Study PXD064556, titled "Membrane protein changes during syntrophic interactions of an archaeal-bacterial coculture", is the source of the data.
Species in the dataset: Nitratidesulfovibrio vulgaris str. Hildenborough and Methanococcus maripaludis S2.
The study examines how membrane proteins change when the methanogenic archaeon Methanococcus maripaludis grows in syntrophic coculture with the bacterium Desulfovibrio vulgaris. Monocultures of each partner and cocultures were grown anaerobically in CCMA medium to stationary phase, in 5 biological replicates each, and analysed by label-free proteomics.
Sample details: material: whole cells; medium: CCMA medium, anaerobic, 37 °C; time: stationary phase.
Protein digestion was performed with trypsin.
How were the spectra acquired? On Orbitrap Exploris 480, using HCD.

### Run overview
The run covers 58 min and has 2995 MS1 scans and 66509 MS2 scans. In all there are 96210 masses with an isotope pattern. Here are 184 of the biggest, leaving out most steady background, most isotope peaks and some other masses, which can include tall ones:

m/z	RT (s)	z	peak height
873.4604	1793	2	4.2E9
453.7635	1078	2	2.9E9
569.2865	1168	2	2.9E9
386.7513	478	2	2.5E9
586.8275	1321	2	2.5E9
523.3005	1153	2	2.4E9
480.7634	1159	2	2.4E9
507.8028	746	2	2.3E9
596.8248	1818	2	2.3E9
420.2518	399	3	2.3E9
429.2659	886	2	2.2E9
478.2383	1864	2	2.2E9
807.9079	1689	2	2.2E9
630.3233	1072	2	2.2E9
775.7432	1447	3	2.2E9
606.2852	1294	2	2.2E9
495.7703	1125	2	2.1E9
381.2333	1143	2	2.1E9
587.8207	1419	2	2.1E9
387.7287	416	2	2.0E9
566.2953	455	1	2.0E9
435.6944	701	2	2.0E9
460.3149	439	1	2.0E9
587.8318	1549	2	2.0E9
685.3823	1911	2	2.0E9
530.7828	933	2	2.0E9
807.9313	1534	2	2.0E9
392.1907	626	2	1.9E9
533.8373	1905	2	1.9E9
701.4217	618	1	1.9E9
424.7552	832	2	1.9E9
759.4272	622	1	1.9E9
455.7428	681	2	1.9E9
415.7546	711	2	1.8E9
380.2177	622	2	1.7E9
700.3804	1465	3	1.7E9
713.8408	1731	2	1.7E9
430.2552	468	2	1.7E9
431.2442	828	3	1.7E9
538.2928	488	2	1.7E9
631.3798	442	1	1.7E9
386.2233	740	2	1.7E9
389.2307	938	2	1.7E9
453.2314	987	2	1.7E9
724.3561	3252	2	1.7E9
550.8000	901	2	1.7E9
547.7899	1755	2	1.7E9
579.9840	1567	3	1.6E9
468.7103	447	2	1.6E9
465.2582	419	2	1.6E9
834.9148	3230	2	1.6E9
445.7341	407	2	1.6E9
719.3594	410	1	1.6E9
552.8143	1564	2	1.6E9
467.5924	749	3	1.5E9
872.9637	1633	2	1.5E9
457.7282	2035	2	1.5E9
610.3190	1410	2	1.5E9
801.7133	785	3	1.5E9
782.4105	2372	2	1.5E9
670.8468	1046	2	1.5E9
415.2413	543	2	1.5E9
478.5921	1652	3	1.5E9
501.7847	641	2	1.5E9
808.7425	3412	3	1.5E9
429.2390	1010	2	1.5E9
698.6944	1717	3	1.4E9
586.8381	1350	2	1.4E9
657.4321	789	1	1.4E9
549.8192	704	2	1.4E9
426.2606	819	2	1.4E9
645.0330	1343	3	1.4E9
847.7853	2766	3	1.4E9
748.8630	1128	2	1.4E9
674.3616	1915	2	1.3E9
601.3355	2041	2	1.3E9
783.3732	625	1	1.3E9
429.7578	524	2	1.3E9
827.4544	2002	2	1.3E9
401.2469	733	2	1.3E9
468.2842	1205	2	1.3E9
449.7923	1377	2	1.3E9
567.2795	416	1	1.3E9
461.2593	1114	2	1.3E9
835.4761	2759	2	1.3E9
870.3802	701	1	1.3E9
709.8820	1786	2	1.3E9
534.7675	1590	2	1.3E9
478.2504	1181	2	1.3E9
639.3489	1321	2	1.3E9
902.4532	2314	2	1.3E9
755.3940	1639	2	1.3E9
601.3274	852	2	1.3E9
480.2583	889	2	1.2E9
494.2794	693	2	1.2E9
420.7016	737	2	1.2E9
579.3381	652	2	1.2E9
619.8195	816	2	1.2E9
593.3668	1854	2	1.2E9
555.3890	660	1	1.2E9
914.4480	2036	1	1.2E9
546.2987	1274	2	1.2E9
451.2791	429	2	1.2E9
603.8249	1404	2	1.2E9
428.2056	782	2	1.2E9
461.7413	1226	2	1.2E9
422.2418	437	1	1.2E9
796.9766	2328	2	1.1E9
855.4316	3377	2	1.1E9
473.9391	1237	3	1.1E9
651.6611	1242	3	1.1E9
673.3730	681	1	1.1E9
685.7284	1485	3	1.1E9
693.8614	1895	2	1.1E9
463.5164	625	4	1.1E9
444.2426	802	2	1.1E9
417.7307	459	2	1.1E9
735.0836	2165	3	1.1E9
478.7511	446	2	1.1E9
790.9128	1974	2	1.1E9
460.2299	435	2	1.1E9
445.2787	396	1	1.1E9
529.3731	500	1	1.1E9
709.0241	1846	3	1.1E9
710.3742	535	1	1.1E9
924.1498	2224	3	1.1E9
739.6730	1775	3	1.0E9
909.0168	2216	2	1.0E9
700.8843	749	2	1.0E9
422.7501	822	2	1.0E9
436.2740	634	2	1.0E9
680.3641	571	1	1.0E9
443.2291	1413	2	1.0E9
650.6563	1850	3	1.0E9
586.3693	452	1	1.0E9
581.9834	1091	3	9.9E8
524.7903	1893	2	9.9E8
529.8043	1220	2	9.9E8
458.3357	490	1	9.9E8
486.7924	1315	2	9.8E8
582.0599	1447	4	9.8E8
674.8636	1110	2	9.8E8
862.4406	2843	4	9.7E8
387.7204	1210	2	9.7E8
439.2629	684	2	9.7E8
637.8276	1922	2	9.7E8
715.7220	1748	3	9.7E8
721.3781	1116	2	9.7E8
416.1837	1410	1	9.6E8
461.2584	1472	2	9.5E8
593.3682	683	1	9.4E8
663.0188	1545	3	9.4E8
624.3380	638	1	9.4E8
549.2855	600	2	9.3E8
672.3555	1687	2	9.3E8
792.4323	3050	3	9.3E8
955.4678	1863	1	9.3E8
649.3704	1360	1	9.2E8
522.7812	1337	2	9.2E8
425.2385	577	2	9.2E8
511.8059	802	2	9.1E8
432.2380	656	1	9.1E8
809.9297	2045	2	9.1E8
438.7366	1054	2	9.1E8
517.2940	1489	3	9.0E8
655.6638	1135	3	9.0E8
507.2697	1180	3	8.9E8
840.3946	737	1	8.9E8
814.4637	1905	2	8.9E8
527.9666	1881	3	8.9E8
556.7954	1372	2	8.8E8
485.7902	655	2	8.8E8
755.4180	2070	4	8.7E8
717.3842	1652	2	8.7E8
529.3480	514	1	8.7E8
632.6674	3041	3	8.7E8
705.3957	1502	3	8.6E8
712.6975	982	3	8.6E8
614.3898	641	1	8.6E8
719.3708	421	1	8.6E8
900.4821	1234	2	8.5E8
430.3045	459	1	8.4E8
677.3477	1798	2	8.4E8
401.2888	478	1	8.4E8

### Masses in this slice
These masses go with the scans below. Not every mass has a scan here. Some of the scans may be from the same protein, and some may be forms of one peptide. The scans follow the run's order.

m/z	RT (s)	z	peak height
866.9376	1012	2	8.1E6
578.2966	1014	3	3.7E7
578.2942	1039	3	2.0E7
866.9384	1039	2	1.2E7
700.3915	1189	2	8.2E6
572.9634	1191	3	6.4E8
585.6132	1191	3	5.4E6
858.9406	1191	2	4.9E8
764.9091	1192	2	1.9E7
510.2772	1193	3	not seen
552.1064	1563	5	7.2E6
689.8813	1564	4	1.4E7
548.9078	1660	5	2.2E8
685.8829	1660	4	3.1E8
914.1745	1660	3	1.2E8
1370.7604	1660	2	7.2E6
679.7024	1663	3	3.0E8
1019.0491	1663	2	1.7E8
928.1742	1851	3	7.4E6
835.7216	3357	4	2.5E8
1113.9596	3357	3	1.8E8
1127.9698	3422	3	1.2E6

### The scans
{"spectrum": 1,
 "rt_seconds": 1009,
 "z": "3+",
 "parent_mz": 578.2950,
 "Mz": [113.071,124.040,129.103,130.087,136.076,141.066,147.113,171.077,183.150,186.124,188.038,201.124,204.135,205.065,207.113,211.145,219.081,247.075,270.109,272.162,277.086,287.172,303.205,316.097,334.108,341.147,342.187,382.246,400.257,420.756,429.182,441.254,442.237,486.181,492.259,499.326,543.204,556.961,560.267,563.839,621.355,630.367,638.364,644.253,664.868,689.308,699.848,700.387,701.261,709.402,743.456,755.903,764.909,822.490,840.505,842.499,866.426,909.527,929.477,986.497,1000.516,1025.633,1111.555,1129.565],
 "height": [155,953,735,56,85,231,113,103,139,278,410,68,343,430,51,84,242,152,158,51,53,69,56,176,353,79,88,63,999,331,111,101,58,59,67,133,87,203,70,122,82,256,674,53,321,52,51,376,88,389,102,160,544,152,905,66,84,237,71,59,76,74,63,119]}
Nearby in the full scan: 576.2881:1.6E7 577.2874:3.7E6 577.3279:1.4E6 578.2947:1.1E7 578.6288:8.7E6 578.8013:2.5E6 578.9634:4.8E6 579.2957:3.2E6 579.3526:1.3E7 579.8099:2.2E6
Ion assignments: y1 at 147.113, y2 at 204.135, y3 at 303.205, y4 at 400.257, y5 at 499.326, y6 at 630.367, y7 at 743.456, y8 at 840.505, y8++ at 420.756, y11++ at 563.839, y12++ at 621.355, y13++ at 664.868, y14++ at 700.387, y15++ at 764.909, b2 at 205.065, b3 at 334.108, y1-H2O at 129.103, y1-NH3 at 130.087, y2-H2O at 186.124, y4-H2O at 382.246, y15-H2O++ at 755.903, b2-CH4SO at 141.066, b3-CH4SO at 270.109, b3-H2O at 316.097, b4-CH4SO at 341.147, b6-CH4SO at 543.204, b7-CH4SO at 644.253, precursor-CH4SO+++ at 556.961, int(PI-CO) at 183.150, int(PI) at 211.145, int(M(+15.99)E) at 277.086, int(TGK) at 287.172, int(PIM) at 342.187, int(PIMV) at 441.254
What it could be:
1. GM(+15.99)EASDTGKPIMVPVGK (99%)

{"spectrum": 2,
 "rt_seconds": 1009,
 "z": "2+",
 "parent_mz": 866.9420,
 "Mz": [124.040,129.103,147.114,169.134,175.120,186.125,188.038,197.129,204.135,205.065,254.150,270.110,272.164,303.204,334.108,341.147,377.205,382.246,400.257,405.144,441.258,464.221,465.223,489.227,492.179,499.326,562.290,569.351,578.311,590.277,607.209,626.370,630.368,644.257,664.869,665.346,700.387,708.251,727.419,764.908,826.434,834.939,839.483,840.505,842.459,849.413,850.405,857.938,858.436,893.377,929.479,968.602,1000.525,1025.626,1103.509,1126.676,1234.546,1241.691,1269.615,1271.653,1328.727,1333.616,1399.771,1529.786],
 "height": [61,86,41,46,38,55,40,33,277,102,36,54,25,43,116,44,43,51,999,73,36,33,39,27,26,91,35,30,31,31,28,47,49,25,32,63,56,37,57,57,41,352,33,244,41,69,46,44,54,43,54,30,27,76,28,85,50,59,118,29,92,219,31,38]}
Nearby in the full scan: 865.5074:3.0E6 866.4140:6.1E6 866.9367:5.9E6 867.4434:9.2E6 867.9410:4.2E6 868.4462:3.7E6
Same neutral mass as scan 1, in a different charge state and at about the same time. The peaks in common include that scan's y3, y4, y5, y6, y8, y13++, y14++ and y15++.
Ion assignments: y1 at 147.114, y2 at 204.135, y3 at 303.204, y4 at 400.257, y5 at 499.326, y6 at 630.368, y8 at 840.505, y9 at 968.602, y10 at 1025.626, y11 at 1126.676, y12 at 1241.691, y13 at 1328.727, y13++ at 664.869, y14 at 1399.771, y14++ at 700.387, y15++ at 764.908, b2 at 205.065, b3 at 334.108, b4 at 405.144, b5 at 492.179, b6 at 607.209, b7 at 708.251, b9 at 893.377, b11 at 1103.509, b12 at 1234.546, b13 at 1333.616, y1-H2O at 129.103, y2-H2O at 186.125, y4-H2O at 382.246, b3-CH4SO at 270.110, b4-CH4SO at 341.147, b7-CH4SO at 644.257, b13-CH4SO at 1269.615, precursor-CH4SO++ at 834.939, precursor-H2O++ at 857.938, int(VP-CO) at 169.134, int(VP) at 197.129, int(PVG) at 254.150, int(PIMV) at 441.258, precursor-H2O++ isotope at 858.436
What it could be:
1. GM(+15.99)EASDTGKPIMVPVGK (99%)

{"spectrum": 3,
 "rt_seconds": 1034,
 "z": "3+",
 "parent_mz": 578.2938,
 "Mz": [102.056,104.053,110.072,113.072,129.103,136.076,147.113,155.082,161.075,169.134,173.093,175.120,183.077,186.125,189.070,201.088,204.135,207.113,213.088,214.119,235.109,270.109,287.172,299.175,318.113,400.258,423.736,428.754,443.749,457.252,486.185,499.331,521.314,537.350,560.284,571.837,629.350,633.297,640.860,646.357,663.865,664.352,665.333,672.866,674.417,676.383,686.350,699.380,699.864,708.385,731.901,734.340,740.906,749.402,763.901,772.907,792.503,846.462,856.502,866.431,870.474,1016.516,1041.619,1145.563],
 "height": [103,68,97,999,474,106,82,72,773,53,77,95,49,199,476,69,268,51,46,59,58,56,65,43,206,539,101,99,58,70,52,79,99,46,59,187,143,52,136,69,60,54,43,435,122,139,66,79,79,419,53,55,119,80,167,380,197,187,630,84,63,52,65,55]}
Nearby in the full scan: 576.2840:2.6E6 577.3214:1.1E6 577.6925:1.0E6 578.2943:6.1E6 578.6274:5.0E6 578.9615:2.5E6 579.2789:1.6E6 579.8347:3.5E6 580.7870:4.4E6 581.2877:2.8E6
The same precursor as scan 1 and at about the same time. A modification may sit on another residue here, which would move the fragments between the two sites. Shared peaks include that scan's y1, y2, y4 and y5.
Ion assignments: y1 at 147.113, y2 at 204.135, y4 at 400.258, y5 at 499.331, y6 at 646.357, y8 at 856.502, y8++ at 428.754, y10 at 1041.619, y10++ at 521.314, y11++ at 571.837, y12++ at 629.350, y13++ at 672.866, y14++ at 708.385, y15++ at 772.907, b2 at 189.070, b3 at 318.113, y1-H2O at 129.103, y2-H2O at 186.125, y8-CH4SO at 792.503, y13-H2O++ at 663.865, y13-NH3++ at 664.352, y14-CH4SO++ at 676.383, y14-H2O++ at 699.380, y15-CH4SO++ at 740.906, y15-H2O++ at 763.901, a2 at 161.075, int(EA-CO) at 173.093, int(EA-H2O) at 183.077, int(EA) at 201.088, int(TGK) at 287.172, int(PIM(+15.99)V) at 457.252, immonium E at 102.056, immonium M at 104.053
What it could be:
1. GMEASDTGKPIM(+15.99)VPVGK (99%)

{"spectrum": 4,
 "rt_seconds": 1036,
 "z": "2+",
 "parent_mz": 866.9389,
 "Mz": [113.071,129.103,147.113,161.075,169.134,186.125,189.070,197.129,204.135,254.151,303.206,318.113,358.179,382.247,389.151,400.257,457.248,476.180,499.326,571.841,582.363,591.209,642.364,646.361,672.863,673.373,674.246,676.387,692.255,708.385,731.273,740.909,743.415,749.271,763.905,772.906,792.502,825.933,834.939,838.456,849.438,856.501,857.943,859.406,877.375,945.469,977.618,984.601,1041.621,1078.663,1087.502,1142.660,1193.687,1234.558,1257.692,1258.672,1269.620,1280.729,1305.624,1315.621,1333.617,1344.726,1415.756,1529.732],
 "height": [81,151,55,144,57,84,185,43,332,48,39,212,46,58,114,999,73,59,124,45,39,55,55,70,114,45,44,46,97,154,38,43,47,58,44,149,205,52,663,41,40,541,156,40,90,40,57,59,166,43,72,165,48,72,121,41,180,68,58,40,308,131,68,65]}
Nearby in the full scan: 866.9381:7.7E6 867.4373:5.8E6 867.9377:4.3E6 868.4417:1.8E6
The same neutral mass as scan 1, in a different charge state and at about the same time. A modification may sit on another residue here, which would move the fragments between the two sites. The peaks in common include that scan's y1, y2, y3, y4 and y5.
Ion assignments: y1 at 147.113, y2 at 204.135, y3 at 303.206, y4 at 400.257, y5 at 499.326, y6 at 646.361, y8 at 856.501, y9 at 984.601, y10 at 1041.621, y11 at 1142.660, y11++ at 571.841, y12 at 1257.692, y13 at 1344.726, y13++ at 672.863, y14 at 1415.756, y14++ at 708.385, y15++ at 772.906, b2 at 189.070, b3 at 318.113, b4 at 389.151, b5 at 476.180, b6 at 591.209, b7 at 692.255, b9 at 877.375, b11 at 1087.502, b12 at 1234.558, b13 at 1333.617, b15 at 1529.732, y1-H2O at 129.103, y2-H2O at 186.125, y4-H2O at 382.247, y6-CH4SO at 582.363, y8-CH4SO at 792.502, y10-CH4SO at 977.618, y11-CH4SO at 1078.663, y12-CH4SO at 1193.687, y13-CH4SO at 1280.729, y14-CH4SO++ at 676.387, y15-CH4SO++ at 740.909, y15-H2O++ at 763.905, b7-H2O at 674.246, b8-H2O at 731.273, b13-CH4SO at 1269.620, b13-H2O at 1315.621, a2 at 161.075, a13 at 1305.624, precursor-CH4SO++ at 834.939, int(VP-CO) at 169.134, int(VP) at 197.129, int(PVG) at 254.151, int(PIM(+15.99)) at 358.179, int(PIM(+15.99)V) at 457.248
What it could be:
1. GMEASDTGKPIM(+15.99)VPVGK (99%)

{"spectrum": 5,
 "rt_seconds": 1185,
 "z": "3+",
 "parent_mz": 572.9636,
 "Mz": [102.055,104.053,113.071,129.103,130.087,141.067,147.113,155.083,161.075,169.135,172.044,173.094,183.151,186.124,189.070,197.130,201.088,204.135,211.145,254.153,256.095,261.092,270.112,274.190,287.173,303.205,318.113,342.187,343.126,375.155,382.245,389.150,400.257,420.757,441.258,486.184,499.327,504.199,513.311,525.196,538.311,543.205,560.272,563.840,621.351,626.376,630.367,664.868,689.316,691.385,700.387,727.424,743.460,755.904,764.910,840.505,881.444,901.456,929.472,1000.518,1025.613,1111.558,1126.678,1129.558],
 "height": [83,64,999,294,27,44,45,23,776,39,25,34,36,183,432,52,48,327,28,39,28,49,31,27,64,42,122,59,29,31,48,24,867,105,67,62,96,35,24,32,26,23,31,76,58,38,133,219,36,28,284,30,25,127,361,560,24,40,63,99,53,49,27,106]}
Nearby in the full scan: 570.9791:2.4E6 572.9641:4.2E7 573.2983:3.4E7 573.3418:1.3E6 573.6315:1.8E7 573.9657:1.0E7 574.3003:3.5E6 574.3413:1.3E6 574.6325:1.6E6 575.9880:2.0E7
Against scan 3, the neutral mass is about 15.99 Da lighter. The peaks in common include scan 3's b2, b3, y1, y2, y4 and y5. Shifted by that mass, divided by the ion's charge: scan 3's y6 to 630.367, y8 to 840.505, y8++ to 420.757, y10 to 1025.613, y10++ to 513.311.
Ion assignments: y1 at 147.113, y2 at 204.135, y3 at 303.205, y4 at 400.257, y5 at 499.327, y6 at 630.367, y8 at 840.505, y8++ at 420.757, y10 at 1025.613, y10++ at 513.311, y11 at 1126.678, y11++ at 563.840, y12++ at 621.351, y13++ at 664.868, y14++ at 700.387, y15++ at 764.910, b2 at 189.070, b3 at 318.113, b4 at 389.150, y1-H2O at 129.103, y1-NH3 at 130.087, y2-H2O at 186.124, y4-H2O at 382.245, y14-H2O++ at 691.385, y15-H2O++ at 755.904, a2 at 161.075, int(VP-CO) at 169.135, int(EA-CO) at 173.094, int(PI-CO) at 183.151, int(VP) at 197.130, int(EA) at 201.088, int(PI) at 211.145, int(PVG) at 254.153, int(ME) at 261.092, int(TGK) at 287.173, int(PIM) at 342.187, int(ASDT) at 375.155, int(PIMV) at 441.258, int(PIMVP) at 538.311, immonium E at 102.055, immonium M at 104.053
What it could be:
1. GMEASDTGKPIMVPVGK (99%)

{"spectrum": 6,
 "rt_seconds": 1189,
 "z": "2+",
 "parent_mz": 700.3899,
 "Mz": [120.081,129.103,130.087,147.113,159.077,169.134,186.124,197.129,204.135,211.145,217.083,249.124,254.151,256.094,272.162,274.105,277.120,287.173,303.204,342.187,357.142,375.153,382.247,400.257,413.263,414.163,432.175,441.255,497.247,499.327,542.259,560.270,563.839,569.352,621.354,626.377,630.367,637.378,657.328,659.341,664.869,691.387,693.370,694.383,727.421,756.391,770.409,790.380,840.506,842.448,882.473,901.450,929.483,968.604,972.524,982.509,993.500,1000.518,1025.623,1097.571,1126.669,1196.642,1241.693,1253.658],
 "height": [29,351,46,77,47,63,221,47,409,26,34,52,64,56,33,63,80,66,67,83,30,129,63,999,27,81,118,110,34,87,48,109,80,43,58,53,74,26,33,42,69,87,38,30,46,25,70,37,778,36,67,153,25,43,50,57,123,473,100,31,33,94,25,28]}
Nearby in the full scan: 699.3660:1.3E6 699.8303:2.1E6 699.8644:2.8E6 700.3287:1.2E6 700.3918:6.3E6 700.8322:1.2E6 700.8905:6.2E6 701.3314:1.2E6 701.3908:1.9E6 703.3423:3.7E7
Against scan 5, this peptide measures about 317.10 Da lighter. Recurring here: that scan's y5, y6, y8, y10, y11, y11++, y12++ and y13++.
Ion assignments: y1 at 147.113, y2 at 204.135, y3 at 303.204, y4 at 400.257, y5 at 499.327, y6 at 630.367, y8 at 840.506, y9 at 968.604, y10 at 1025.623, y11 at 1126.669, y11++ at 563.839, y12 at 1241.693, y12++ at 621.354, y13++ at 664.869, b2 at 159.077, b3 at 274.105, b4 at 375.153, b5 at 432.175, b6 at 560.270, b7 at 657.328, b8 at 770.409, b9 at 901.450, b10 at 1000.518, b11 at 1097.571, b12 at 1196.642, b13 at 1253.658, y1-H2O at 129.103, y1-NH3 at 130.087, y2-H2O at 186.124, y4-H2O at 382.247, b3-H2O at 256.094, b4-H2O at 357.142, b5-H2O at 414.163, b6-H2O at 542.259, b10-H2O at 982.509, a10 at 972.524, precursor-H2O++ at 691.387, int(VP-CO) at 169.134, int(VP) at 197.129, int(PI) at 211.145, int(DT) at 217.083, int(PVG) at 254.151, int(TGK) at 287.173, int(PIM) at 342.187, int(PIMV) at 441.255, int(PIMVPV) at 637.378
What it could be:
1. ASDTGKPIMVPVGK (99%)

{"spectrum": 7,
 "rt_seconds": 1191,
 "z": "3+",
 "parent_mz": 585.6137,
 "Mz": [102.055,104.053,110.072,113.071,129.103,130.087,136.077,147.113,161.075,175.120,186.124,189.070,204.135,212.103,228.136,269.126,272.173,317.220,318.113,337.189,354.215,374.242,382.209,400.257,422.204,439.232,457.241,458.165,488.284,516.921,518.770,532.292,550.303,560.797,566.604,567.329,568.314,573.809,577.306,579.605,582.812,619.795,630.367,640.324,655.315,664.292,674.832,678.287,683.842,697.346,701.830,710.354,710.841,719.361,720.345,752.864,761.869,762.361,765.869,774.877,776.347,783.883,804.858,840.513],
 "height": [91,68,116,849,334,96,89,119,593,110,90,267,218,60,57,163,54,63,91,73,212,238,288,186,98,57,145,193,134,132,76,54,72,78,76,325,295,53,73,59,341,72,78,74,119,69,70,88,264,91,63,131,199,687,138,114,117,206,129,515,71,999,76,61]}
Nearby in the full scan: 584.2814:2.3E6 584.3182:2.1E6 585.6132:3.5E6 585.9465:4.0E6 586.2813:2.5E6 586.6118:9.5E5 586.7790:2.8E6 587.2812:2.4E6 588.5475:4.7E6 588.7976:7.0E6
Ion assignments: no ion series assigned
What it could be: no confident match

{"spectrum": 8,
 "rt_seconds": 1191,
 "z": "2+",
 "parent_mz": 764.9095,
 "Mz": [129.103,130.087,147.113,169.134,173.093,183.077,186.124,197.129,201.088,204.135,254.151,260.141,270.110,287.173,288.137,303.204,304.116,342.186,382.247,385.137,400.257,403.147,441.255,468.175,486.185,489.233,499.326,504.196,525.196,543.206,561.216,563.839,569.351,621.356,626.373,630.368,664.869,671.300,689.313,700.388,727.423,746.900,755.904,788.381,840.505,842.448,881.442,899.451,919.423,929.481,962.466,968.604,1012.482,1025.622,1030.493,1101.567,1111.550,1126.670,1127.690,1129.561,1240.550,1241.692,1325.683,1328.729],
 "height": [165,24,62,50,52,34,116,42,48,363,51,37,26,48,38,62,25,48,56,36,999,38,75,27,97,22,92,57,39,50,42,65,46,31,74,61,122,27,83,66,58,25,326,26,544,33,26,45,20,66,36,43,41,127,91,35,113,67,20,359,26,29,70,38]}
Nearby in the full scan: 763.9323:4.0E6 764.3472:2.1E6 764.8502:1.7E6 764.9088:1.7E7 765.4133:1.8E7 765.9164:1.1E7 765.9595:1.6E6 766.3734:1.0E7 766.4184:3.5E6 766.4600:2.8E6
Relative to scan 6, this peptide measures about 129.04 Da heavier. Shared peaks include scan 6's y8, y9, y10, y11, y11++, y12, y12++ and y13++. Moved by the same mass: that scan's b3 to 403.147 (b4 here), b4 to 504.196 (b5 here), b5 to 561.216 (b6 here), b6 to 689.313 (b7 here), b8 to 899.451 (b9 here).
Ion assignments: y1 at 147.113, y2 at 204.135, y3 at 303.204, y4 at 400.257, y5 at 499.326, y6 at 630.368, y8 at 840.505, y9 at 968.604, y10 at 1025.622, y11 at 1126.670, y11++ at 563.839, y12 at 1241.692, y12++ at 621.356, y13 at 1328.729, y13++ at 664.869, y14++ at 700.388, b2 at 201.088, b4 at 403.147, b5 at 504.196, b6 at 561.216, b7 at 689.313, b9 at 899.451, b10 at 1030.493, b11 at 1129.561, b13 at 1325.683, y1-H2O at 129.103, y1-NH3 at 130.087, y2-H2O at 186.124, y4-H2O at 382.247, b2-H2O at 183.077, b3-H2O at 270.110, b4-H2O at 385.137, b5-H2O at 486.185, b6-H2O at 543.206, b7-H2O at 671.300, b9-H2O at 881.442, b10-H2O at 1012.482, b11-H2O at 1111.550, a2 at 173.093, a11 at 1101.567, precursor-H2O++ at 755.904, int(VP-CO) at 169.134, int(VP) at 197.129, int(PVG) at 254.151, int(TGK) at 287.173, int(SDT) at 304.116, int(PIM) at 342.186, int(PIMV) at 441.255
What it could be:
1. EASDTGKPIMVPVGK (99%)

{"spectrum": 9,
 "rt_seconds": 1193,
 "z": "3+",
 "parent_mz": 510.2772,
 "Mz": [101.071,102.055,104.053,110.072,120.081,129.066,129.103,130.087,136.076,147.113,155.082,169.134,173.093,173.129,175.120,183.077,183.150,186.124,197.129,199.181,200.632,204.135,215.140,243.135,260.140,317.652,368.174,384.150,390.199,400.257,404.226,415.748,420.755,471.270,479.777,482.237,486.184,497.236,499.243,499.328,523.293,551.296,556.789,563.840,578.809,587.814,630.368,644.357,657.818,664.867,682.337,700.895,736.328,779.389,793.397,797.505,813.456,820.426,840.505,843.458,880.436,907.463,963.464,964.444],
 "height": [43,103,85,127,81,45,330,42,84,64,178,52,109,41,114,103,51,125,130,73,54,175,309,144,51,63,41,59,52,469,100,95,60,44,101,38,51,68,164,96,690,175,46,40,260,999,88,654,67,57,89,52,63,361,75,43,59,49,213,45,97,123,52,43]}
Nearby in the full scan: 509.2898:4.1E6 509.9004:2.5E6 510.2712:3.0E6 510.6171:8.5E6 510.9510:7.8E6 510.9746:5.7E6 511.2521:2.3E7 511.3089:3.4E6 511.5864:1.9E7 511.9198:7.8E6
Same neutral mass as scan 8, at another charge and at about the same time. Recurring here: scan 8's y1, y2, y4, y5, y6, y8, y11++ and y13++.
Ion assignments: y1 at 147.113, y2 at 204.135, y4 at 400.257, y4++ at 200.632, y5 at 499.328, y6 at 630.368, y8 at 840.505, y8++ at 420.755, y11++ at 563.840, y13++ at 664.867, y1-H2O at 129.103, y1-NH3 at 130.087, y2-H2O at 186.124, b2-H2O at 183.077, b5-H2O at 486.184, a1 at 102.055, a2 at 173.093, immonium M at 104.053
What it could be:
1. EASDTGKPIMVPVGK (99%)

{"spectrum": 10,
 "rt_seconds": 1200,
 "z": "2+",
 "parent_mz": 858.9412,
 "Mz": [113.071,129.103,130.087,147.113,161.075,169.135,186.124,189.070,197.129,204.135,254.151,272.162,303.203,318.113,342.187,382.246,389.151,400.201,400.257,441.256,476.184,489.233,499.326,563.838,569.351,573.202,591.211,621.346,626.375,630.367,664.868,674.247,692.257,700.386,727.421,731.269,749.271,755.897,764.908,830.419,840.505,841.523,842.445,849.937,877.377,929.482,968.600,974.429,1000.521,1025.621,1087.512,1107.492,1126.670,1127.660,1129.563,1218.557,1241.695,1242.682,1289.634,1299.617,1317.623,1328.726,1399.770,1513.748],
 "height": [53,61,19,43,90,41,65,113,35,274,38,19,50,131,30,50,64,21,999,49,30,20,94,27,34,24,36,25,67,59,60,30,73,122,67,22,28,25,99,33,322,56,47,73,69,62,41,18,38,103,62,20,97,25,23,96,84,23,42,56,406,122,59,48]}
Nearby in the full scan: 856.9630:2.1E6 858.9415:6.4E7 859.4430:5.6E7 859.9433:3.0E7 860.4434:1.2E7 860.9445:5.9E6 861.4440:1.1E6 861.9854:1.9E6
Same neutral mass as scan 5, in a different charge state and at about the same time. Recurring here: scan 5's y8, y10, y11, y11++, y12++, y13++, y14++ and y15++.
Ion assignments: y1 at 147.113, y2 at 204.135, y3 at 303.203, y4 at 400.257, y5 at 499.326, y6 at 630.367, y8 at 840.505, y9 at 968.600, y10 at 1025.621, y11 at 1126.670, y11++ at 563.838, y12 at 1241.695, y12++ at 621.346, y13 at 1328.726, y13++ at 664.868, y14 at 1399.770, y14++ at 700.386, y15++ at 764.908, b2 at 189.070, b3 at 318.113, b4 at 389.151, b5 at 476.184, b6 at 591.211, b7 at 692.257, b9 at 877.377, b10 at 974.429, b11 at 1087.512, b12 at 1218.557, b13 at 1317.623, b15 at 1513.748, y1-H2O at 129.103, y1-NH3 at 130.087, y2-H2O at 186.124, y4-H2O at 382.246, y15-H2O++ at 755.897, b6-H2O at 573.202, b7-H2O at 674.247, b8-H2O at 731.269, b13-H2O at 1299.617, a2 at 161.075, a13 at 1289.634, precursor-H2O++ at 849.937, int(VP-CO) at 169.135, int(VP) at 197.129, int(PVG) at 254.151, int(PIM) at 342.187, int(PIMV) at 441.256
What it could be:
1. GMEASDTGKPIMVPVGK (99%)

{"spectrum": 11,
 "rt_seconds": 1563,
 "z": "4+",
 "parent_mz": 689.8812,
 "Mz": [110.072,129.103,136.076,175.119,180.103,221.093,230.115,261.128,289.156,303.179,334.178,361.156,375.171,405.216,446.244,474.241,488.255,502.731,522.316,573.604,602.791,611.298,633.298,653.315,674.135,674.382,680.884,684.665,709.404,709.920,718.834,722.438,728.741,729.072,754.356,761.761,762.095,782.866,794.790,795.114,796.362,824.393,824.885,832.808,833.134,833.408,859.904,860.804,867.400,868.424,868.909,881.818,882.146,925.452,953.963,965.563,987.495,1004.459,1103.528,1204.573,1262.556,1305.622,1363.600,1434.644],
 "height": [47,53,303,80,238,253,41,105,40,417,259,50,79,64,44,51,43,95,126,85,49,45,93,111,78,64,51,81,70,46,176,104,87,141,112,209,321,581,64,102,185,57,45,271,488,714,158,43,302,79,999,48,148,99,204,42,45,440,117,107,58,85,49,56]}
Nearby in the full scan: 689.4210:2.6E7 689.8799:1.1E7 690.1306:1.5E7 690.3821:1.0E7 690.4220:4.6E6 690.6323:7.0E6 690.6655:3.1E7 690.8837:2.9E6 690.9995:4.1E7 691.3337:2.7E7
Ion assignments: y1 at 175.119, y4 at 522.316, y6 at 722.438, y8 at 965.563, y12++ at 680.884, y13++ at 709.404, y20+++ at 728.741, y21+++ at 761.761, y22+++ at 794.790, y23+++ at 832.808, y24+++ at 881.818, b2 at 261.128, b3 at 375.171, b4 at 474.241, a4 at 446.244, immonium H at 110.072, y20+++ isotope at 729.072, y21+++ isotope at 762.095, y24+++ isotope at 882.146
What it could be:
1. IM(+15.99)NVVGRPVDELGPINADKSLPIHR (90%)
Probable second peptide in the scan: YGIATGAMTTVHAYTNDQR [z=3] - b2 at 221.093, y2 at 303.179, b3 at 334.178, b4 at 405.216, y5 at 633.298, y6 at 796.362, y7 at 867.400, y8 at 1004.459, y9 at 1103.528, y10 at 1204.573, y11 at 1305.622

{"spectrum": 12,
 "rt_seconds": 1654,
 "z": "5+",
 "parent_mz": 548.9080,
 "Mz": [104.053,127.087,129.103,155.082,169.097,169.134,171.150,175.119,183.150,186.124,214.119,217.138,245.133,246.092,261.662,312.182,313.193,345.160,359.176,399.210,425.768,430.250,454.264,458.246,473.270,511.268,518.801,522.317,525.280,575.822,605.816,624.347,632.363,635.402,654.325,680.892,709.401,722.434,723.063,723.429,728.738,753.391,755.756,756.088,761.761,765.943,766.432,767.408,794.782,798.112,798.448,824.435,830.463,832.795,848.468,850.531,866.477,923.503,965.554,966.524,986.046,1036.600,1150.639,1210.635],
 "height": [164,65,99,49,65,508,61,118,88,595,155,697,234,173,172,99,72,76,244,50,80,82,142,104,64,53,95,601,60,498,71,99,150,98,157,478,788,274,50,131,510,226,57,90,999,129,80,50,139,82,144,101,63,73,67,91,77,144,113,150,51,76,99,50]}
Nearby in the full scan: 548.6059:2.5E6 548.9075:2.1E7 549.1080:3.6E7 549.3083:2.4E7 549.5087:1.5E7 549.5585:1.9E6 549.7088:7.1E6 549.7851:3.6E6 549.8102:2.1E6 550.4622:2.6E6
Relative to scan 11, the neutral mass is about 15.99 Da lighter. The peaks in common include scan 11's y6, y8, y12++, y13++, y20+++, y21+++, y22+++ and y23+++. Moved by the same mass: that scan's b2 to 245.133, b3 to 359.176, b4 to 458.246.
Ion assignments: y1 at 175.119, y2 at 312.182, y4 at 522.317, y4++ at 261.662, y5 at 635.402, y6 at 722.434, y7 at 850.531, y7++ at 425.768, y8 at 965.554, y9 at 1036.600, y9++ at 518.801, y10 at 1150.639, y10++ at 575.822, y11++ at 632.363, y12++ at 680.892, y12+++ at 454.264, y13++ at 709.401, y13+++ at 473.270, y14++ at 765.943, y15++ at 830.463, y18++ at 986.046, y20+++ at 728.738, y21+++ at 761.761, y22+++ at 794.782, y23+++ at 832.795, b2 at 245.133, b3 at 359.176, b4 at 458.246, b11 at 1210.635, b11++ at 605.816, a2 at 217.138, a4 at 430.250, int(GP-CO) at 127.087, int(GP) at 155.082, int(NV-CO) at 186.124, int(NV) at 214.119, int(MN) at 246.092, int(MNV) at 345.160, immonium M at 104.053
What it could be:
1. IMNVVGRPVDELGPINADKSLPIHR (99%)

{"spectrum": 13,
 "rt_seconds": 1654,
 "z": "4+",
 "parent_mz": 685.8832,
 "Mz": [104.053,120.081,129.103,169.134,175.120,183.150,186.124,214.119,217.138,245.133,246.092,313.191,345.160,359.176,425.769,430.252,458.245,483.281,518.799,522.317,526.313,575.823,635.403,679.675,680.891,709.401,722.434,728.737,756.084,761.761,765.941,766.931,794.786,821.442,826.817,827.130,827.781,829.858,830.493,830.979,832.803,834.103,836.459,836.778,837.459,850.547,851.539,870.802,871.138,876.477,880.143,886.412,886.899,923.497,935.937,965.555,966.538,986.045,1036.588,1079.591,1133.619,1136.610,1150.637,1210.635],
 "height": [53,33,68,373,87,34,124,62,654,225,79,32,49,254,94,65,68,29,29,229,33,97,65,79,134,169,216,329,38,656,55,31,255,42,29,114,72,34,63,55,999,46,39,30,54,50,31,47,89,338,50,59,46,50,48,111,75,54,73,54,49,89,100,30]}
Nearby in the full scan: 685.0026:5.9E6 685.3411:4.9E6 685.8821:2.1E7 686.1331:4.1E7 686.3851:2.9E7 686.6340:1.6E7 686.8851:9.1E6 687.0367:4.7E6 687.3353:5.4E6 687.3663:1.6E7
Same neutral mass as scan 12, in a different charge state and at about the same time. The peaks in common include that scan's y12++, y13++, y14++, y18++, y20+++, y21+++, y22+++ and y23+++.
Ion assignments: y1 at 175.120, y4 at 522.317, y5 at 635.403, y6 at 722.434, y7++ at 425.769, y8 at 965.555, y8++ at 483.281, y9 at 1036.588, y9++ at 518.799, y10 at 1150.637, y10++ at 575.823, y12++ at 680.891, y13++ at 709.401, y14++ at 765.941, y18++ at 986.045, y20+++ at 728.737, y21+++ at 761.761, y22+++ at 794.786, y23+++ at 832.803, y24+++ at 876.477, b2 at 245.133, b3 at 359.176, b4 at 458.245, b11 at 1210.635, y10-NH3 at 1133.619, a2 at 217.138, a4 at 430.252, int(NV-CO) at 186.124, int(NV) at 214.119, int(MN) at 246.092, int(NVV) at 313.191, int(MNV) at 345.160, immonium M at 104.053
What it could be:
1. IMNVVGRPVDELGPINADKSLPIHR (99%)

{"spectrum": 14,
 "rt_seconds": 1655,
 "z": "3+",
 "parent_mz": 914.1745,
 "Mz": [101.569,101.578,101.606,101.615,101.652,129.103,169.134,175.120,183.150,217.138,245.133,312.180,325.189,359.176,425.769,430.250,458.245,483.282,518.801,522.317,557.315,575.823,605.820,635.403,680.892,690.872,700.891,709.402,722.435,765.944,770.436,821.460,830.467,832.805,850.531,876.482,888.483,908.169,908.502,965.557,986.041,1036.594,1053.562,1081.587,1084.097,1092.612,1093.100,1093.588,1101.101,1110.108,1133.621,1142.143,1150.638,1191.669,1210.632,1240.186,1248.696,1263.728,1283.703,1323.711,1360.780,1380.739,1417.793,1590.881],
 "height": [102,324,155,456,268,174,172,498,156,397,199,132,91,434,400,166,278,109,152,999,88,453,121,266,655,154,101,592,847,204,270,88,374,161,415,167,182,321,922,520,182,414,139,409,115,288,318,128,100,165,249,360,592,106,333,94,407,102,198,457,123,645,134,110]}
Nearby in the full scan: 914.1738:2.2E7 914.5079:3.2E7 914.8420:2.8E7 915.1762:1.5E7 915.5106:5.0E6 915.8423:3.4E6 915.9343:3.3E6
Same neutral mass as scan 12, at another charge and at about the same time. Shared peaks include scan 12's y9++, y10, y10++, y12++, y13++, y14++, y15++ and y18++.
Ion assignments: y1 at 175.120, y2 at 312.180, y4 at 522.317, y5 at 635.403, y6 at 722.435, y7 at 850.531, y7++ at 425.769, y8 at 965.557, y8++ at 483.282, y9 at 1036.594, y9++ at 518.801, y10 at 1150.638, y10++ at 575.823, y11 at 1263.728, y12 at 1360.780, y12++ at 680.892, y13 at 1417.793, y13++ at 709.402, y14++ at 765.944, y15++ at 830.467, y18++ at 986.041, y20++ at 1092.612, y21++ at 1142.143, y22++ at 1191.669, y23++ at 1248.696, y24+++ at 876.482, b2 at 245.133, b3 at 359.176, b4 at 458.245, b5 at 557.315, b7 at 770.436, b10 at 1081.587, b11 at 1210.632, b11++ at 605.820, b12 at 1323.711, b13 at 1380.739, b13++ at 690.872, b15 at 1590.881, b17++ at 888.483, b20++ at 1053.562, b21++ at 1110.108, b24++ at 1283.703, y10-NH3 at 1133.621, y13-NH3++ at 700.891, y15-H2O++ at 821.460, y20-NH3++ at 1084.097, y23-NH3++ at 1240.186, b21-H2O++ at 1101.101, a2 at 217.138, a4 at 430.250, precursor-H2O+++ at 908.169, precursor-NH3+++ at 908.502, int(PIN) at 325.189
What it could be:
1. IMNVVGRPVDELGPINADKSLPIHR (99%)

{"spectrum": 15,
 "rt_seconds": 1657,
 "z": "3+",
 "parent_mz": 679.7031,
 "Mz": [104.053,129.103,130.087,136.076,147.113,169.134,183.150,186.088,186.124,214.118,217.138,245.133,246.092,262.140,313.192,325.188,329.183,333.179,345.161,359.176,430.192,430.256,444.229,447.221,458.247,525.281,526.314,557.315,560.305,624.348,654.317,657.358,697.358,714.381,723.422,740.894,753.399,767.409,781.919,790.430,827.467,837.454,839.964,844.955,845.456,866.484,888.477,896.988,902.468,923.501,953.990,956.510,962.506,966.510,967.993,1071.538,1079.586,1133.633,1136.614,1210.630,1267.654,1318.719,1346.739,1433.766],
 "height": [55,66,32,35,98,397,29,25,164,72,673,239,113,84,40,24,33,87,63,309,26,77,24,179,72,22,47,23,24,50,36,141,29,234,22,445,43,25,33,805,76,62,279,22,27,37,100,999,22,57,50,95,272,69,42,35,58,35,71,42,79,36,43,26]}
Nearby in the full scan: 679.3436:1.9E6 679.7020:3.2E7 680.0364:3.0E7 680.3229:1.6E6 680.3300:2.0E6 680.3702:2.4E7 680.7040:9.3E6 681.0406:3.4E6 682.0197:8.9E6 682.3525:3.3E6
Against scan 14, the neutral mass is about 703.41 Da lighter. Shared peaks include scan 14's b2, b3, b4, b5, b11 and b17++. Shifted by that mass: that scan's y7 to 147.113 (y1 here), y8 to 262.140 (y2 here), y9 to 333.179 (y3 here), y10 to 447.221 (y4 here), y11 to 560.305 (y5 here).
Ion assignments: y1 at 147.113, y2 at 262.140, y3 at 333.179, y4 at 447.221, y5 at 560.305, y6 at 657.358, y6++ at 329.183, y7 at 714.381, y8 at 827.467, y9 at 956.510, y10 at 1071.538, y12 at 1267.654, y14++ at 740.894, y15++ at 790.430, y16++ at 839.964, y17++ at 896.988, y18++ at 962.506, b2 at 245.133, b3 at 359.176, b4 at 458.247, b5 at 557.315, b11 at 1210.630, b17++ at 888.477, y1-H2O at 129.103, y1-NH3 at 130.087, y4-NH3 at 430.192, y7-NH3 at 697.358, y15-NH3++ at 781.919, y18-NH3++ at 953.990, a2 at 217.138, int(NA) at 186.088, int(NV-CO) at 186.124, int(NV) at 214.118, int(MN) at 246.092, int(PIN) at 325.188, int(MNV) at 345.161, int(MNVV) at 444.229, immonium M at 104.053
What it could be:
1. IMNVVGRPVDELGPINADK (99%)

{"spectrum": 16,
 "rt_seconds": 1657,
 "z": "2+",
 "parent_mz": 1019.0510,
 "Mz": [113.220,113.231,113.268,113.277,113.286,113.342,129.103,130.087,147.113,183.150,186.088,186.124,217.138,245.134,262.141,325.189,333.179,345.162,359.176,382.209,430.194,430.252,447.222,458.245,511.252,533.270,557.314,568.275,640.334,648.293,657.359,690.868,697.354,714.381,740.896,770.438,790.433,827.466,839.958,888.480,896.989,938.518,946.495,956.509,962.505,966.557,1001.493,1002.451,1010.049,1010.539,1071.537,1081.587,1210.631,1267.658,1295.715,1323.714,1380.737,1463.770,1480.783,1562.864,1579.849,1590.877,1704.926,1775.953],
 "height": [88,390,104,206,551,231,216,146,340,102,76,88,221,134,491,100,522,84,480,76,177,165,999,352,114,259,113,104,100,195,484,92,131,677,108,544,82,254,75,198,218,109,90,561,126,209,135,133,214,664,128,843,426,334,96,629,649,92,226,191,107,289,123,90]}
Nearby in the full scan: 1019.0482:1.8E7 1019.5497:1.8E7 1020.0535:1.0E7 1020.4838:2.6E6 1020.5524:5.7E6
The same neutral mass as scan 15, in a different charge state and at about the same time. Shared peaks include that scan's y9, y10, y12, y14++, y15++, y16++, y17++ and y18++.
Ion assignments: y1 at 147.113, y2 at 262.141, y3 at 333.179, y4 at 447.222, y6 at 657.359, y7 at 714.381, y8 at 827.466, y9 at 956.509, y10 at 1071.537, y12 at 1267.658, y14 at 1480.783, y14++ at 740.896, y15 at 1579.849, y15++ at 790.433, y16++ at 839.958, y17++ at 896.989, y18++ at 962.505, b2 at 245.134, b3 at 359.176, b4 at 458.245, b5 at 557.314, b7 at 770.438, b9 at 966.557, b10 at 1081.587, b11 at 1210.631, b12 at 1323.714, b13 at 1380.737, b13++ at 690.868, b15 at 1590.877, b16 at 1704.926, b17 at 1775.953, b17++ at 888.480, y1-H2O at 129.103, y1-NH3 at 130.087, y4-NH3 at 430.194, y6-NH3 at 640.334, y7-NH3 at 697.354, a2 at 217.138, a4 at 430.252, a12 at 1295.715, precursor-H2O++ at 1010.049, precursor-NH3++ at 1010.539, int(NA) at 186.088, int(PIN) at 325.189, int(MNV) at 345.162, int(GPIN) at 382.209, int(PINAD) at 511.252
What it could be:
1. IMNVVGRPVDELGPINADK (99%)

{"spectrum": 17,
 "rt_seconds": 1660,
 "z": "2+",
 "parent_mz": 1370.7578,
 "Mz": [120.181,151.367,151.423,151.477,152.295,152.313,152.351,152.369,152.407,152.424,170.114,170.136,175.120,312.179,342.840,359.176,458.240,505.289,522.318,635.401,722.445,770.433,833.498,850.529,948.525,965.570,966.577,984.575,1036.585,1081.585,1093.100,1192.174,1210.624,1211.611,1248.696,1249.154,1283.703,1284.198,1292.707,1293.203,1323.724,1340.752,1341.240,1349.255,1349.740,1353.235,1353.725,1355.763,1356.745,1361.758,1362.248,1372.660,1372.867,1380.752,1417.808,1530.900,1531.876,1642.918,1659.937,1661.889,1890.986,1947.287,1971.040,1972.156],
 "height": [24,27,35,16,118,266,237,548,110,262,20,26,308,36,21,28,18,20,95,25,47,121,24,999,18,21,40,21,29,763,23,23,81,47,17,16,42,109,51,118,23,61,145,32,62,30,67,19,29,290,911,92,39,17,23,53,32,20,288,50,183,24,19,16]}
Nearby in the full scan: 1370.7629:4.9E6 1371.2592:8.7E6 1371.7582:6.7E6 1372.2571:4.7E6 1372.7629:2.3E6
Same neutral mass as scan 14, in a different charge state and at about the same time. Shared peaks include scan 14's y4, y5, y6, y7, y8, y9, y13 and y23++.
Ion assignments: y1 at 175.120, y2 at 312.179, y4 at 522.318, y5 at 635.401, y6 at 722.445, y7 at 850.529, y8 at 965.570, y9 at 1036.585, y13 at 1417.808, y14 at 1530.900, y15 at 1659.937, y18 at 1971.040, y23++ at 1248.696, b3 at 359.176, b4 at 458.240, b7 at 770.433, b9 at 966.577, b10 at 1081.585, b11 at 1210.624, b12 at 1323.724, b13 at 1380.752, b18 at 1890.986, b24++ at 1283.703, y4-NH3 at 505.289, y7-NH3 at 833.498, y8-NH3 at 948.525, y15-NH3 at 1642.918, precursor-H2O++ at 1361.758, precursor-NH3++ at 1362.248, b24++ isotope at 1284.198
What it could be:
1. IMNVVGRPVDELGPINADKSLPIHR (99%)

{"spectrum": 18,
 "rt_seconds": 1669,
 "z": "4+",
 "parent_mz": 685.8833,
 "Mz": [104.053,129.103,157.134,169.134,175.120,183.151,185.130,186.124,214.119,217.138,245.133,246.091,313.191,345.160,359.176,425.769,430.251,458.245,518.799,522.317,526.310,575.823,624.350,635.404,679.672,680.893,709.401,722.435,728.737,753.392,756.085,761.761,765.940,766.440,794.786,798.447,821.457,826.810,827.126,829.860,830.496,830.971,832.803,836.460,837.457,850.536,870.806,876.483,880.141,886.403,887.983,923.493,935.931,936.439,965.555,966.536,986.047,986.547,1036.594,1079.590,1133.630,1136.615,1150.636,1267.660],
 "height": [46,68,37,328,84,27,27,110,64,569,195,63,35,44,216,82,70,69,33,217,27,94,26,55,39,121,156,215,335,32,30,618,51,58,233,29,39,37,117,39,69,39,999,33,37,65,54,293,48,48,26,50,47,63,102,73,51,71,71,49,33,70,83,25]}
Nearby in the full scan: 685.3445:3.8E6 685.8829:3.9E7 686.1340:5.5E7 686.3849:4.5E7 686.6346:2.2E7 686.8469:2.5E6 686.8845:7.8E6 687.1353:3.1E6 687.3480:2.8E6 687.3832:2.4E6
Same precursor as scan 13 and at about the same time. The peaks in common include scan 13's y13++, y14++, y18++, y20+++, y21+++, y22+++, y23+++ and y24+++.
Ion assignments: y1 at 175.120, y4 at 522.317, y5 at 635.404, y6 at 722.435, y7 at 850.536, y7++ at 425.769, y8 at 965.555, y9 at 1036.594, y9++ at 518.799, y10 at 1150.636, y10++ at 575.823, y12++ at 680.893, y13++ at 709.401, y14++ at 765.940, y16++ at 887.983, y18++ at 986.047, y20+++ at 728.737, y21+++ at 761.761, y22+++ at 794.786, y23+++ at 832.803, y24+++ at 876.483, b2 at 245.133, b3 at 359.176, b4 at 458.245, y15-H2O++ at 821.457, y21-NH3++ at 1133.630, a2 at 217.138, a4 at 430.251, int(NV-CO) at 186.124, int(NV) at 214.119, int(MN) at 246.091, int(NVV) at 313.191, int(MNV) at 345.160, immonium M at 104.053, y14++ isotope at 766.440, y18++ isotope at 986.547
What it could be:
1. IMNVVGRPVDELGPINADKSLPIHR (99%)

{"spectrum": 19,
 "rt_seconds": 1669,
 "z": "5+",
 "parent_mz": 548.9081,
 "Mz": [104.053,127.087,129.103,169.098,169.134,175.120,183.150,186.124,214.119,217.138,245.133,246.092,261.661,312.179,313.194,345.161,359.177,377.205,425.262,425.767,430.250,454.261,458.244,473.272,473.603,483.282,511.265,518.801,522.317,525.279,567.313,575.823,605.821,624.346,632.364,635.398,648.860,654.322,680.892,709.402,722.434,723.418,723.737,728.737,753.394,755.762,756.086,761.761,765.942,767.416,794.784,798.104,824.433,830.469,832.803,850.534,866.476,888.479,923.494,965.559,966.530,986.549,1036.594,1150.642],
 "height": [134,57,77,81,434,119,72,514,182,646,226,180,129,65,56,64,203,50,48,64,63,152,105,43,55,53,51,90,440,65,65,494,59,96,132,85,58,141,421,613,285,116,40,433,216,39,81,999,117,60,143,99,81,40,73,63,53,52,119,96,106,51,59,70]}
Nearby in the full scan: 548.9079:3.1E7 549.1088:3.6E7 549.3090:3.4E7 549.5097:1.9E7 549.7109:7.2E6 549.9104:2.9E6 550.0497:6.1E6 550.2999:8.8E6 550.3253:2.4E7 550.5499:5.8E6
The same neutral mass as scan 18, in a different charge state and at about the same time. Recurring here: that scan's y10++, y12++, y13++, y14++, y20+++, y21+++, y22+++ and y23+++.
Ion assignments: y1 at 175.120, y2 at 312.179, y3 at 425.262, y4 at 522.317, y4++ at 261.661, y5 at 635.398, y6 at 722.434, y7 at 850.534, y7++ at 425.767, y8 at 965.559, y8++ at 483.282, y9 at 1036.594, y9++ at 518.801, y10 at 1150.642, y10++ at 575.823, y11++ at 632.364, y12++ at 680.892, y12+++ at 454.261, y13++ at 709.402, y13+++ at 473.272, y14++ at 765.942, y15++ at 830.469, y20+++ at 728.737, y21+++ at 761.761, y22+++ at 794.784, y23+++ at 832.803, b2 at 245.133, b3 at 359.177, b4 at 458.244, b11++ at 605.821, b17++ at 888.479, y10-NH3++ at 567.313, b7-NH3++ at 377.205, a2 at 217.138, a4 at 430.250, int(NV-CO) at 186.124, int(NV) at 214.119, int(MN) at 246.092, int(MNV) at 345.161, immonium M at 104.053, y13+++ isotope at 473.603
What it could be:
1. IMNVVGRPVDELGPINADKSLPIHR (99%)

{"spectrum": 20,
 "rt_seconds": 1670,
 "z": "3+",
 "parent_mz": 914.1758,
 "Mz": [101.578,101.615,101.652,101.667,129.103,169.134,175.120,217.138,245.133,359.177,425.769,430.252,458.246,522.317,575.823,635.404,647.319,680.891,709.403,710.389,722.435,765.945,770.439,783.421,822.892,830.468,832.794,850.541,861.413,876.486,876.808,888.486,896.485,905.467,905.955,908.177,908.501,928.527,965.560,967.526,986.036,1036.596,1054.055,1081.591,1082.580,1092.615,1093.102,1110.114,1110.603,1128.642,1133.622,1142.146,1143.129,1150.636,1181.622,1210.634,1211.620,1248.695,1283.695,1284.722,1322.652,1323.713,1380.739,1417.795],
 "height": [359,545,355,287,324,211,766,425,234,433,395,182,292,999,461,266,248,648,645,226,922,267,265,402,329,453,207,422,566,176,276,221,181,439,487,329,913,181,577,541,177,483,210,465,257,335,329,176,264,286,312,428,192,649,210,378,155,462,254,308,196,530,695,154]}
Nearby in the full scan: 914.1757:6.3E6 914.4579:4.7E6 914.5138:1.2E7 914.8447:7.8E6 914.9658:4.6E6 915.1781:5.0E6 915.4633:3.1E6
The same neutral mass as scan 19, at another charge and at about the same time. The peaks in common include that scan's y9, y10, y10++, y12++, y13++, y14++, y15++ and y23+++.
Ion assignments: y1 at 175.120, y4 at 522.317, y5 at 635.404, y6 at 722.435, y7++ at 425.769, y8 at 965.560, y9 at 1036.596, y10 at 1150.636, y10++ at 575.823, y12++ at 680.891, y13 at 1417.795, y13++ at 709.403, y14++ at 765.945, y15++ at 830.468, y18++ at 986.036, y21++ at 1142.146, y23++ at 1248.695, y23+++ at 832.794, b2 at 245.133, b3 at 359.177, b4 at 458.246, b7 at 770.439, b10 at 1081.591, b11 at 1210.634, b12 at 1323.713, b13 at 1380.739, b17++ at 888.486, b24++ at 1283.695, y10-NH3 at 1133.622, a2 at 217.138, a4 at 430.252, precursor-H2O+++ at 908.177, precursor-NH3+++ at 908.501
What it could be:
1. IMNVVGRPVDELGPINADKSLPIHR (99%)

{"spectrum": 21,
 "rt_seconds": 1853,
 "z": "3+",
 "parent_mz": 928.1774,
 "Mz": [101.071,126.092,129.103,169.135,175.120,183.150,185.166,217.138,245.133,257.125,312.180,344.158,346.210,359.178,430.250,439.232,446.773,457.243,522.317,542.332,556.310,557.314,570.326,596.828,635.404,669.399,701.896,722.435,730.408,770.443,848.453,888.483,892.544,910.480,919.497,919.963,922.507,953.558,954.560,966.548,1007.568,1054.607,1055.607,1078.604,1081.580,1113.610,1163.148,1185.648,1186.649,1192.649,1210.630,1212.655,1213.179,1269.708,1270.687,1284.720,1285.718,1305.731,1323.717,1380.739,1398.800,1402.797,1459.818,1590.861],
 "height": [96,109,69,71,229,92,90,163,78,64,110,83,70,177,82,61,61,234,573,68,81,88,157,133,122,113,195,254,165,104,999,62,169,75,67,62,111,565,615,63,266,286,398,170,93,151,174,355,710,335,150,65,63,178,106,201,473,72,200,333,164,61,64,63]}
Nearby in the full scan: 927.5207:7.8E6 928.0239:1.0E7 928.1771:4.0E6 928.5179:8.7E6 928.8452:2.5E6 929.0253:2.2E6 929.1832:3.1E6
Relative to scan 20, the neutral mass is about 42.00 Da heavier. Shared peaks include that scan's b11, b12, b13, b17++, y1, y4, y5 and y6. Moved by the same mass, divided by the ion's charge: scan 20's y7++ to 446.773, y8 to 1007.568, y9 to 1078.604, y10 to 1192.649, y10++ to 596.828.
Ion assignments: y1 at 175.120, y2 at 312.180, y4 at 522.317, y5 at 635.404, y6 at 722.435, y7 at 892.544, y7++ at 446.773, y8 at 1007.568, y9 at 1078.604, y10 at 1192.649, y10++ at 596.828, y11 at 1305.731, y12 at 1402.797, y12++ at 701.896, y13 at 1459.818, y13++ at 730.408, y20++ at 1113.610, y21++ at 1163.148, y23++ at 1269.708, b2 at 245.133, b3 at 359.178, b5 at 557.314, b7 at 770.443, b9 at 966.548, b10 at 1081.580, b11 at 1210.630, b12 at 1323.717, b13 at 1380.739, b15 at 1590.861, b17++ at 888.483, a2 at 217.138, precursor-NH3+++ at 922.507, immonium K(ac)-NH3 at 126.092
What it could be:
1. IMNVVGRPVDELGPINADK(+42.01)SLPIHR (99%)
Probable second peptide in the scan: LSQQLVMTPQLQQAIR [z=2] - b4 at 457.243, b5 at 570.326, b6 at 669.399, y8 at 953.558, y9 at 1054.607, y10 at 1185.648, y11 at 1284.720

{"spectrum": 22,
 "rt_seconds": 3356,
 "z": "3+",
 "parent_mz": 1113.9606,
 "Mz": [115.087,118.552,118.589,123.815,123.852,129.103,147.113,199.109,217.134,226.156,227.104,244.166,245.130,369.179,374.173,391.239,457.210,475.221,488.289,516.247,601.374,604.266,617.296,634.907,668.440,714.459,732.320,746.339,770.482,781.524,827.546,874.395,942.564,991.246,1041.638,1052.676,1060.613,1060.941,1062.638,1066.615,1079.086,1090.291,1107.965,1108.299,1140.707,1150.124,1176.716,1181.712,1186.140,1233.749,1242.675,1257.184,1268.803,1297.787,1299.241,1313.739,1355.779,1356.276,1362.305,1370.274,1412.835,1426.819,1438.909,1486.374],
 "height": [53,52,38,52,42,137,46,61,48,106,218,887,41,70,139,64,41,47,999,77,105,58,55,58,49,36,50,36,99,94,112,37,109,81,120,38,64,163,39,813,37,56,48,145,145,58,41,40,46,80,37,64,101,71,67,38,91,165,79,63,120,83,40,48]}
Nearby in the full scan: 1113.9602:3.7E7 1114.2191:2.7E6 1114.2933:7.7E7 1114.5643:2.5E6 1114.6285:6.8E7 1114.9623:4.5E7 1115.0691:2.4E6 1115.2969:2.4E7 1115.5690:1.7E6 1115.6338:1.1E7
Ion assignments: y1 at 147.113, y2 at 244.166, y3 at 391.239, y4 at 488.289, y5 at 601.374, y6 at 714.459, y7 at 827.546, y8 at 942.564, y9 at 1041.638, y10 at 1140.707, y11 at 1268.803, y11++ at 634.907, y13 at 1438.909, y14++ at 770.482, y21++ at 1176.716, y22++ at 1233.749, y24++ at 1362.305, b4 at 369.179, b5 at 516.247, b6 at 617.296, b7 at 746.339, b8 at 874.395, b21++ at 1150.124, y1-H2O at 129.103, y2-H2O at 226.156, a2 at 115.087, precursor-H2O+++ at 1107.965, int(PE-CO) at 199.109, int(PF-CO) at 217.134, int(PE) at 227.104, int(PF) at 245.130, int(PEF) at 374.173, int(PEFT) at 475.221, int(PEFTE) at 604.266, int(PEFTEQ) at 732.320, precursor-H2O+++ isotope at 1108.299
What it could be:
1. AAPEFTEQNTKVELLETGIKVVDLLIPFPK (99%)

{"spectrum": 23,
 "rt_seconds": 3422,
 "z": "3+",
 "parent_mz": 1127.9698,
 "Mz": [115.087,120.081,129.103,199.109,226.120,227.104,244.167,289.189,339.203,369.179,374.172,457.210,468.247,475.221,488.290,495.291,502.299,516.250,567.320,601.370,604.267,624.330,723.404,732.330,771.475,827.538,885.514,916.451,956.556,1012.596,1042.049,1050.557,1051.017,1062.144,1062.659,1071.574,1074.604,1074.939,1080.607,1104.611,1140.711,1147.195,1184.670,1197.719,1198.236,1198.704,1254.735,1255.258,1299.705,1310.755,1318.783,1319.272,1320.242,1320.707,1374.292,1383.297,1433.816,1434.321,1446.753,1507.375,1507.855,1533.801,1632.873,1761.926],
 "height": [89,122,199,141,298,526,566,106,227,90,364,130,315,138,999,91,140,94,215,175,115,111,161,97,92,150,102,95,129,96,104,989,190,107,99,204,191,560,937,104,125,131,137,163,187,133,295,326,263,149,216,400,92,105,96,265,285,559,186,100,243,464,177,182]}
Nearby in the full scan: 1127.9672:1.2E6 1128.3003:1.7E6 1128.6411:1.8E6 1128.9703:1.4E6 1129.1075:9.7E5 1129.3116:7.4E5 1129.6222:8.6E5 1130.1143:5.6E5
Relative to scan 22, this peptide measures about 42.03 Da heavier. Shared peaks include that scan's b4, b5, y2, y4, y5, y7 and y10. Moved by the same mass, divided by the ion's charge: that scan's y21++ to 1197.719, y22++ to 1254.735, y24++ to 1383.297.
Ion assignments: y2 at 244.167, y4 at 488.290, y5 at 601.370, y7 at 827.538, y10 at 1140.711, y18++ at 1012.596, y19++ at 1062.144, y20++ at 1147.195, y21++ at 1197.719, y22++ at 1254.735, y23++ at 1318.783, y24++ at 1383.297, y25++ at 1433.816, y26++ at 1507.375, y28+++ at 1080.607, b4 at 369.179, b5 at 516.250, y1-H2O at 129.103, y24-H2O++ at 1374.292, a2 at 115.087, int(PEF) at 374.172, int(PEFT) at 475.221, int(PEFTE) at 604.267, immonium F at 120.081, y25++ isotope at 1434.321
What it could be:
1. AAPEFTEQNTK(+42.01)VELLETGIKVVDLLIPFPK (90%)
Probable second peptide in the scan: GVPQIEVSFDIDANGIVNVAAK [z=2] - y3 at 289.189, b5 at 495.291, y5 at 502.299, b7 at 723.404, y8 at 771.475, y9 at 885.514, y10 at 956.556, y12 at 1184.670, y15 at 1533.801, y16 at 1632.873

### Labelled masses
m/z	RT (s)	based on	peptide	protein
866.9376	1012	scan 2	GM(+15.99)EASDTGKPIMVPVGK	atpD
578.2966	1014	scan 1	GM(+15.99)EASDTGKPIMVPVGK	atpD
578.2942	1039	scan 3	GMEASDTGKPIM(+15.99)VPVGK	atpD
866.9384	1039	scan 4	GMEASDTGKPIM(+15.99)VPVGK	atpD
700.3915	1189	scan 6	ASDTGKPIMVPVGK	atpD
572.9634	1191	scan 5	GMEASDTGKPIMVPVGK	atpD
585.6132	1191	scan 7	unknown	-
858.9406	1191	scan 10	GMEASDTGKPIMVPVGK	atpD
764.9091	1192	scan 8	EASDTGKPIMVPVGK	atpD
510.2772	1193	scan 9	EASDTGKPIMVPVGK	atpD
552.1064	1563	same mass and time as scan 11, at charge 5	IM(+15.99)NVVGRPVDELGPINADKSLPIHR	atpD
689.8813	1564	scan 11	IM(+15.99)NVVGRPVDELGPINADKSLPIHR	atpD
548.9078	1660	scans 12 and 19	IMNVVGRPVDELGPINADKSLPIHR	atpD
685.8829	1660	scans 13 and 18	IMNVVGRPVDELGPINADKSLPIHR	atpD
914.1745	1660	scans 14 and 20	IMNVVGRPVDELGPINADKSLPIHR	atpD
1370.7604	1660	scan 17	IMNVVGRPVDELGPINADKSLPIHR	atpD
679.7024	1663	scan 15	IMNVVGRPVDELGPINADK	atpD
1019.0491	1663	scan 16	IMNVVGRPVDELGPINADK	atpD
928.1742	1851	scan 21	IMNVVGRPVDELGPINADK(+42.01)SLPIHR	atpD
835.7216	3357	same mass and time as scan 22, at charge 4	AAPEFTEQNTKVELLETGIKVVDLLIPFPK	atpD
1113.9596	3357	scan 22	AAPEFTEQNTKVELLETGIKVVDLLIPFPK	atpD
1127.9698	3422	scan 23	AAPEFTEQNTK(+42.01)VELLETGIKVVDLLIPFPK	atpD

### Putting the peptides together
- Scans 1, 2, 3, 4, 5, 6, 8, 9, 10, 11, 12, 13, 14, 15, 16, 17, 18, 19, 20, 21, 22 and 23: 6 peptides of ATP synthase subunit beta (atpD, Q72E04, Nitratidesulfovibrio vulgaris). These scans cover residues 72-88 and 94-148 of its 470 residues.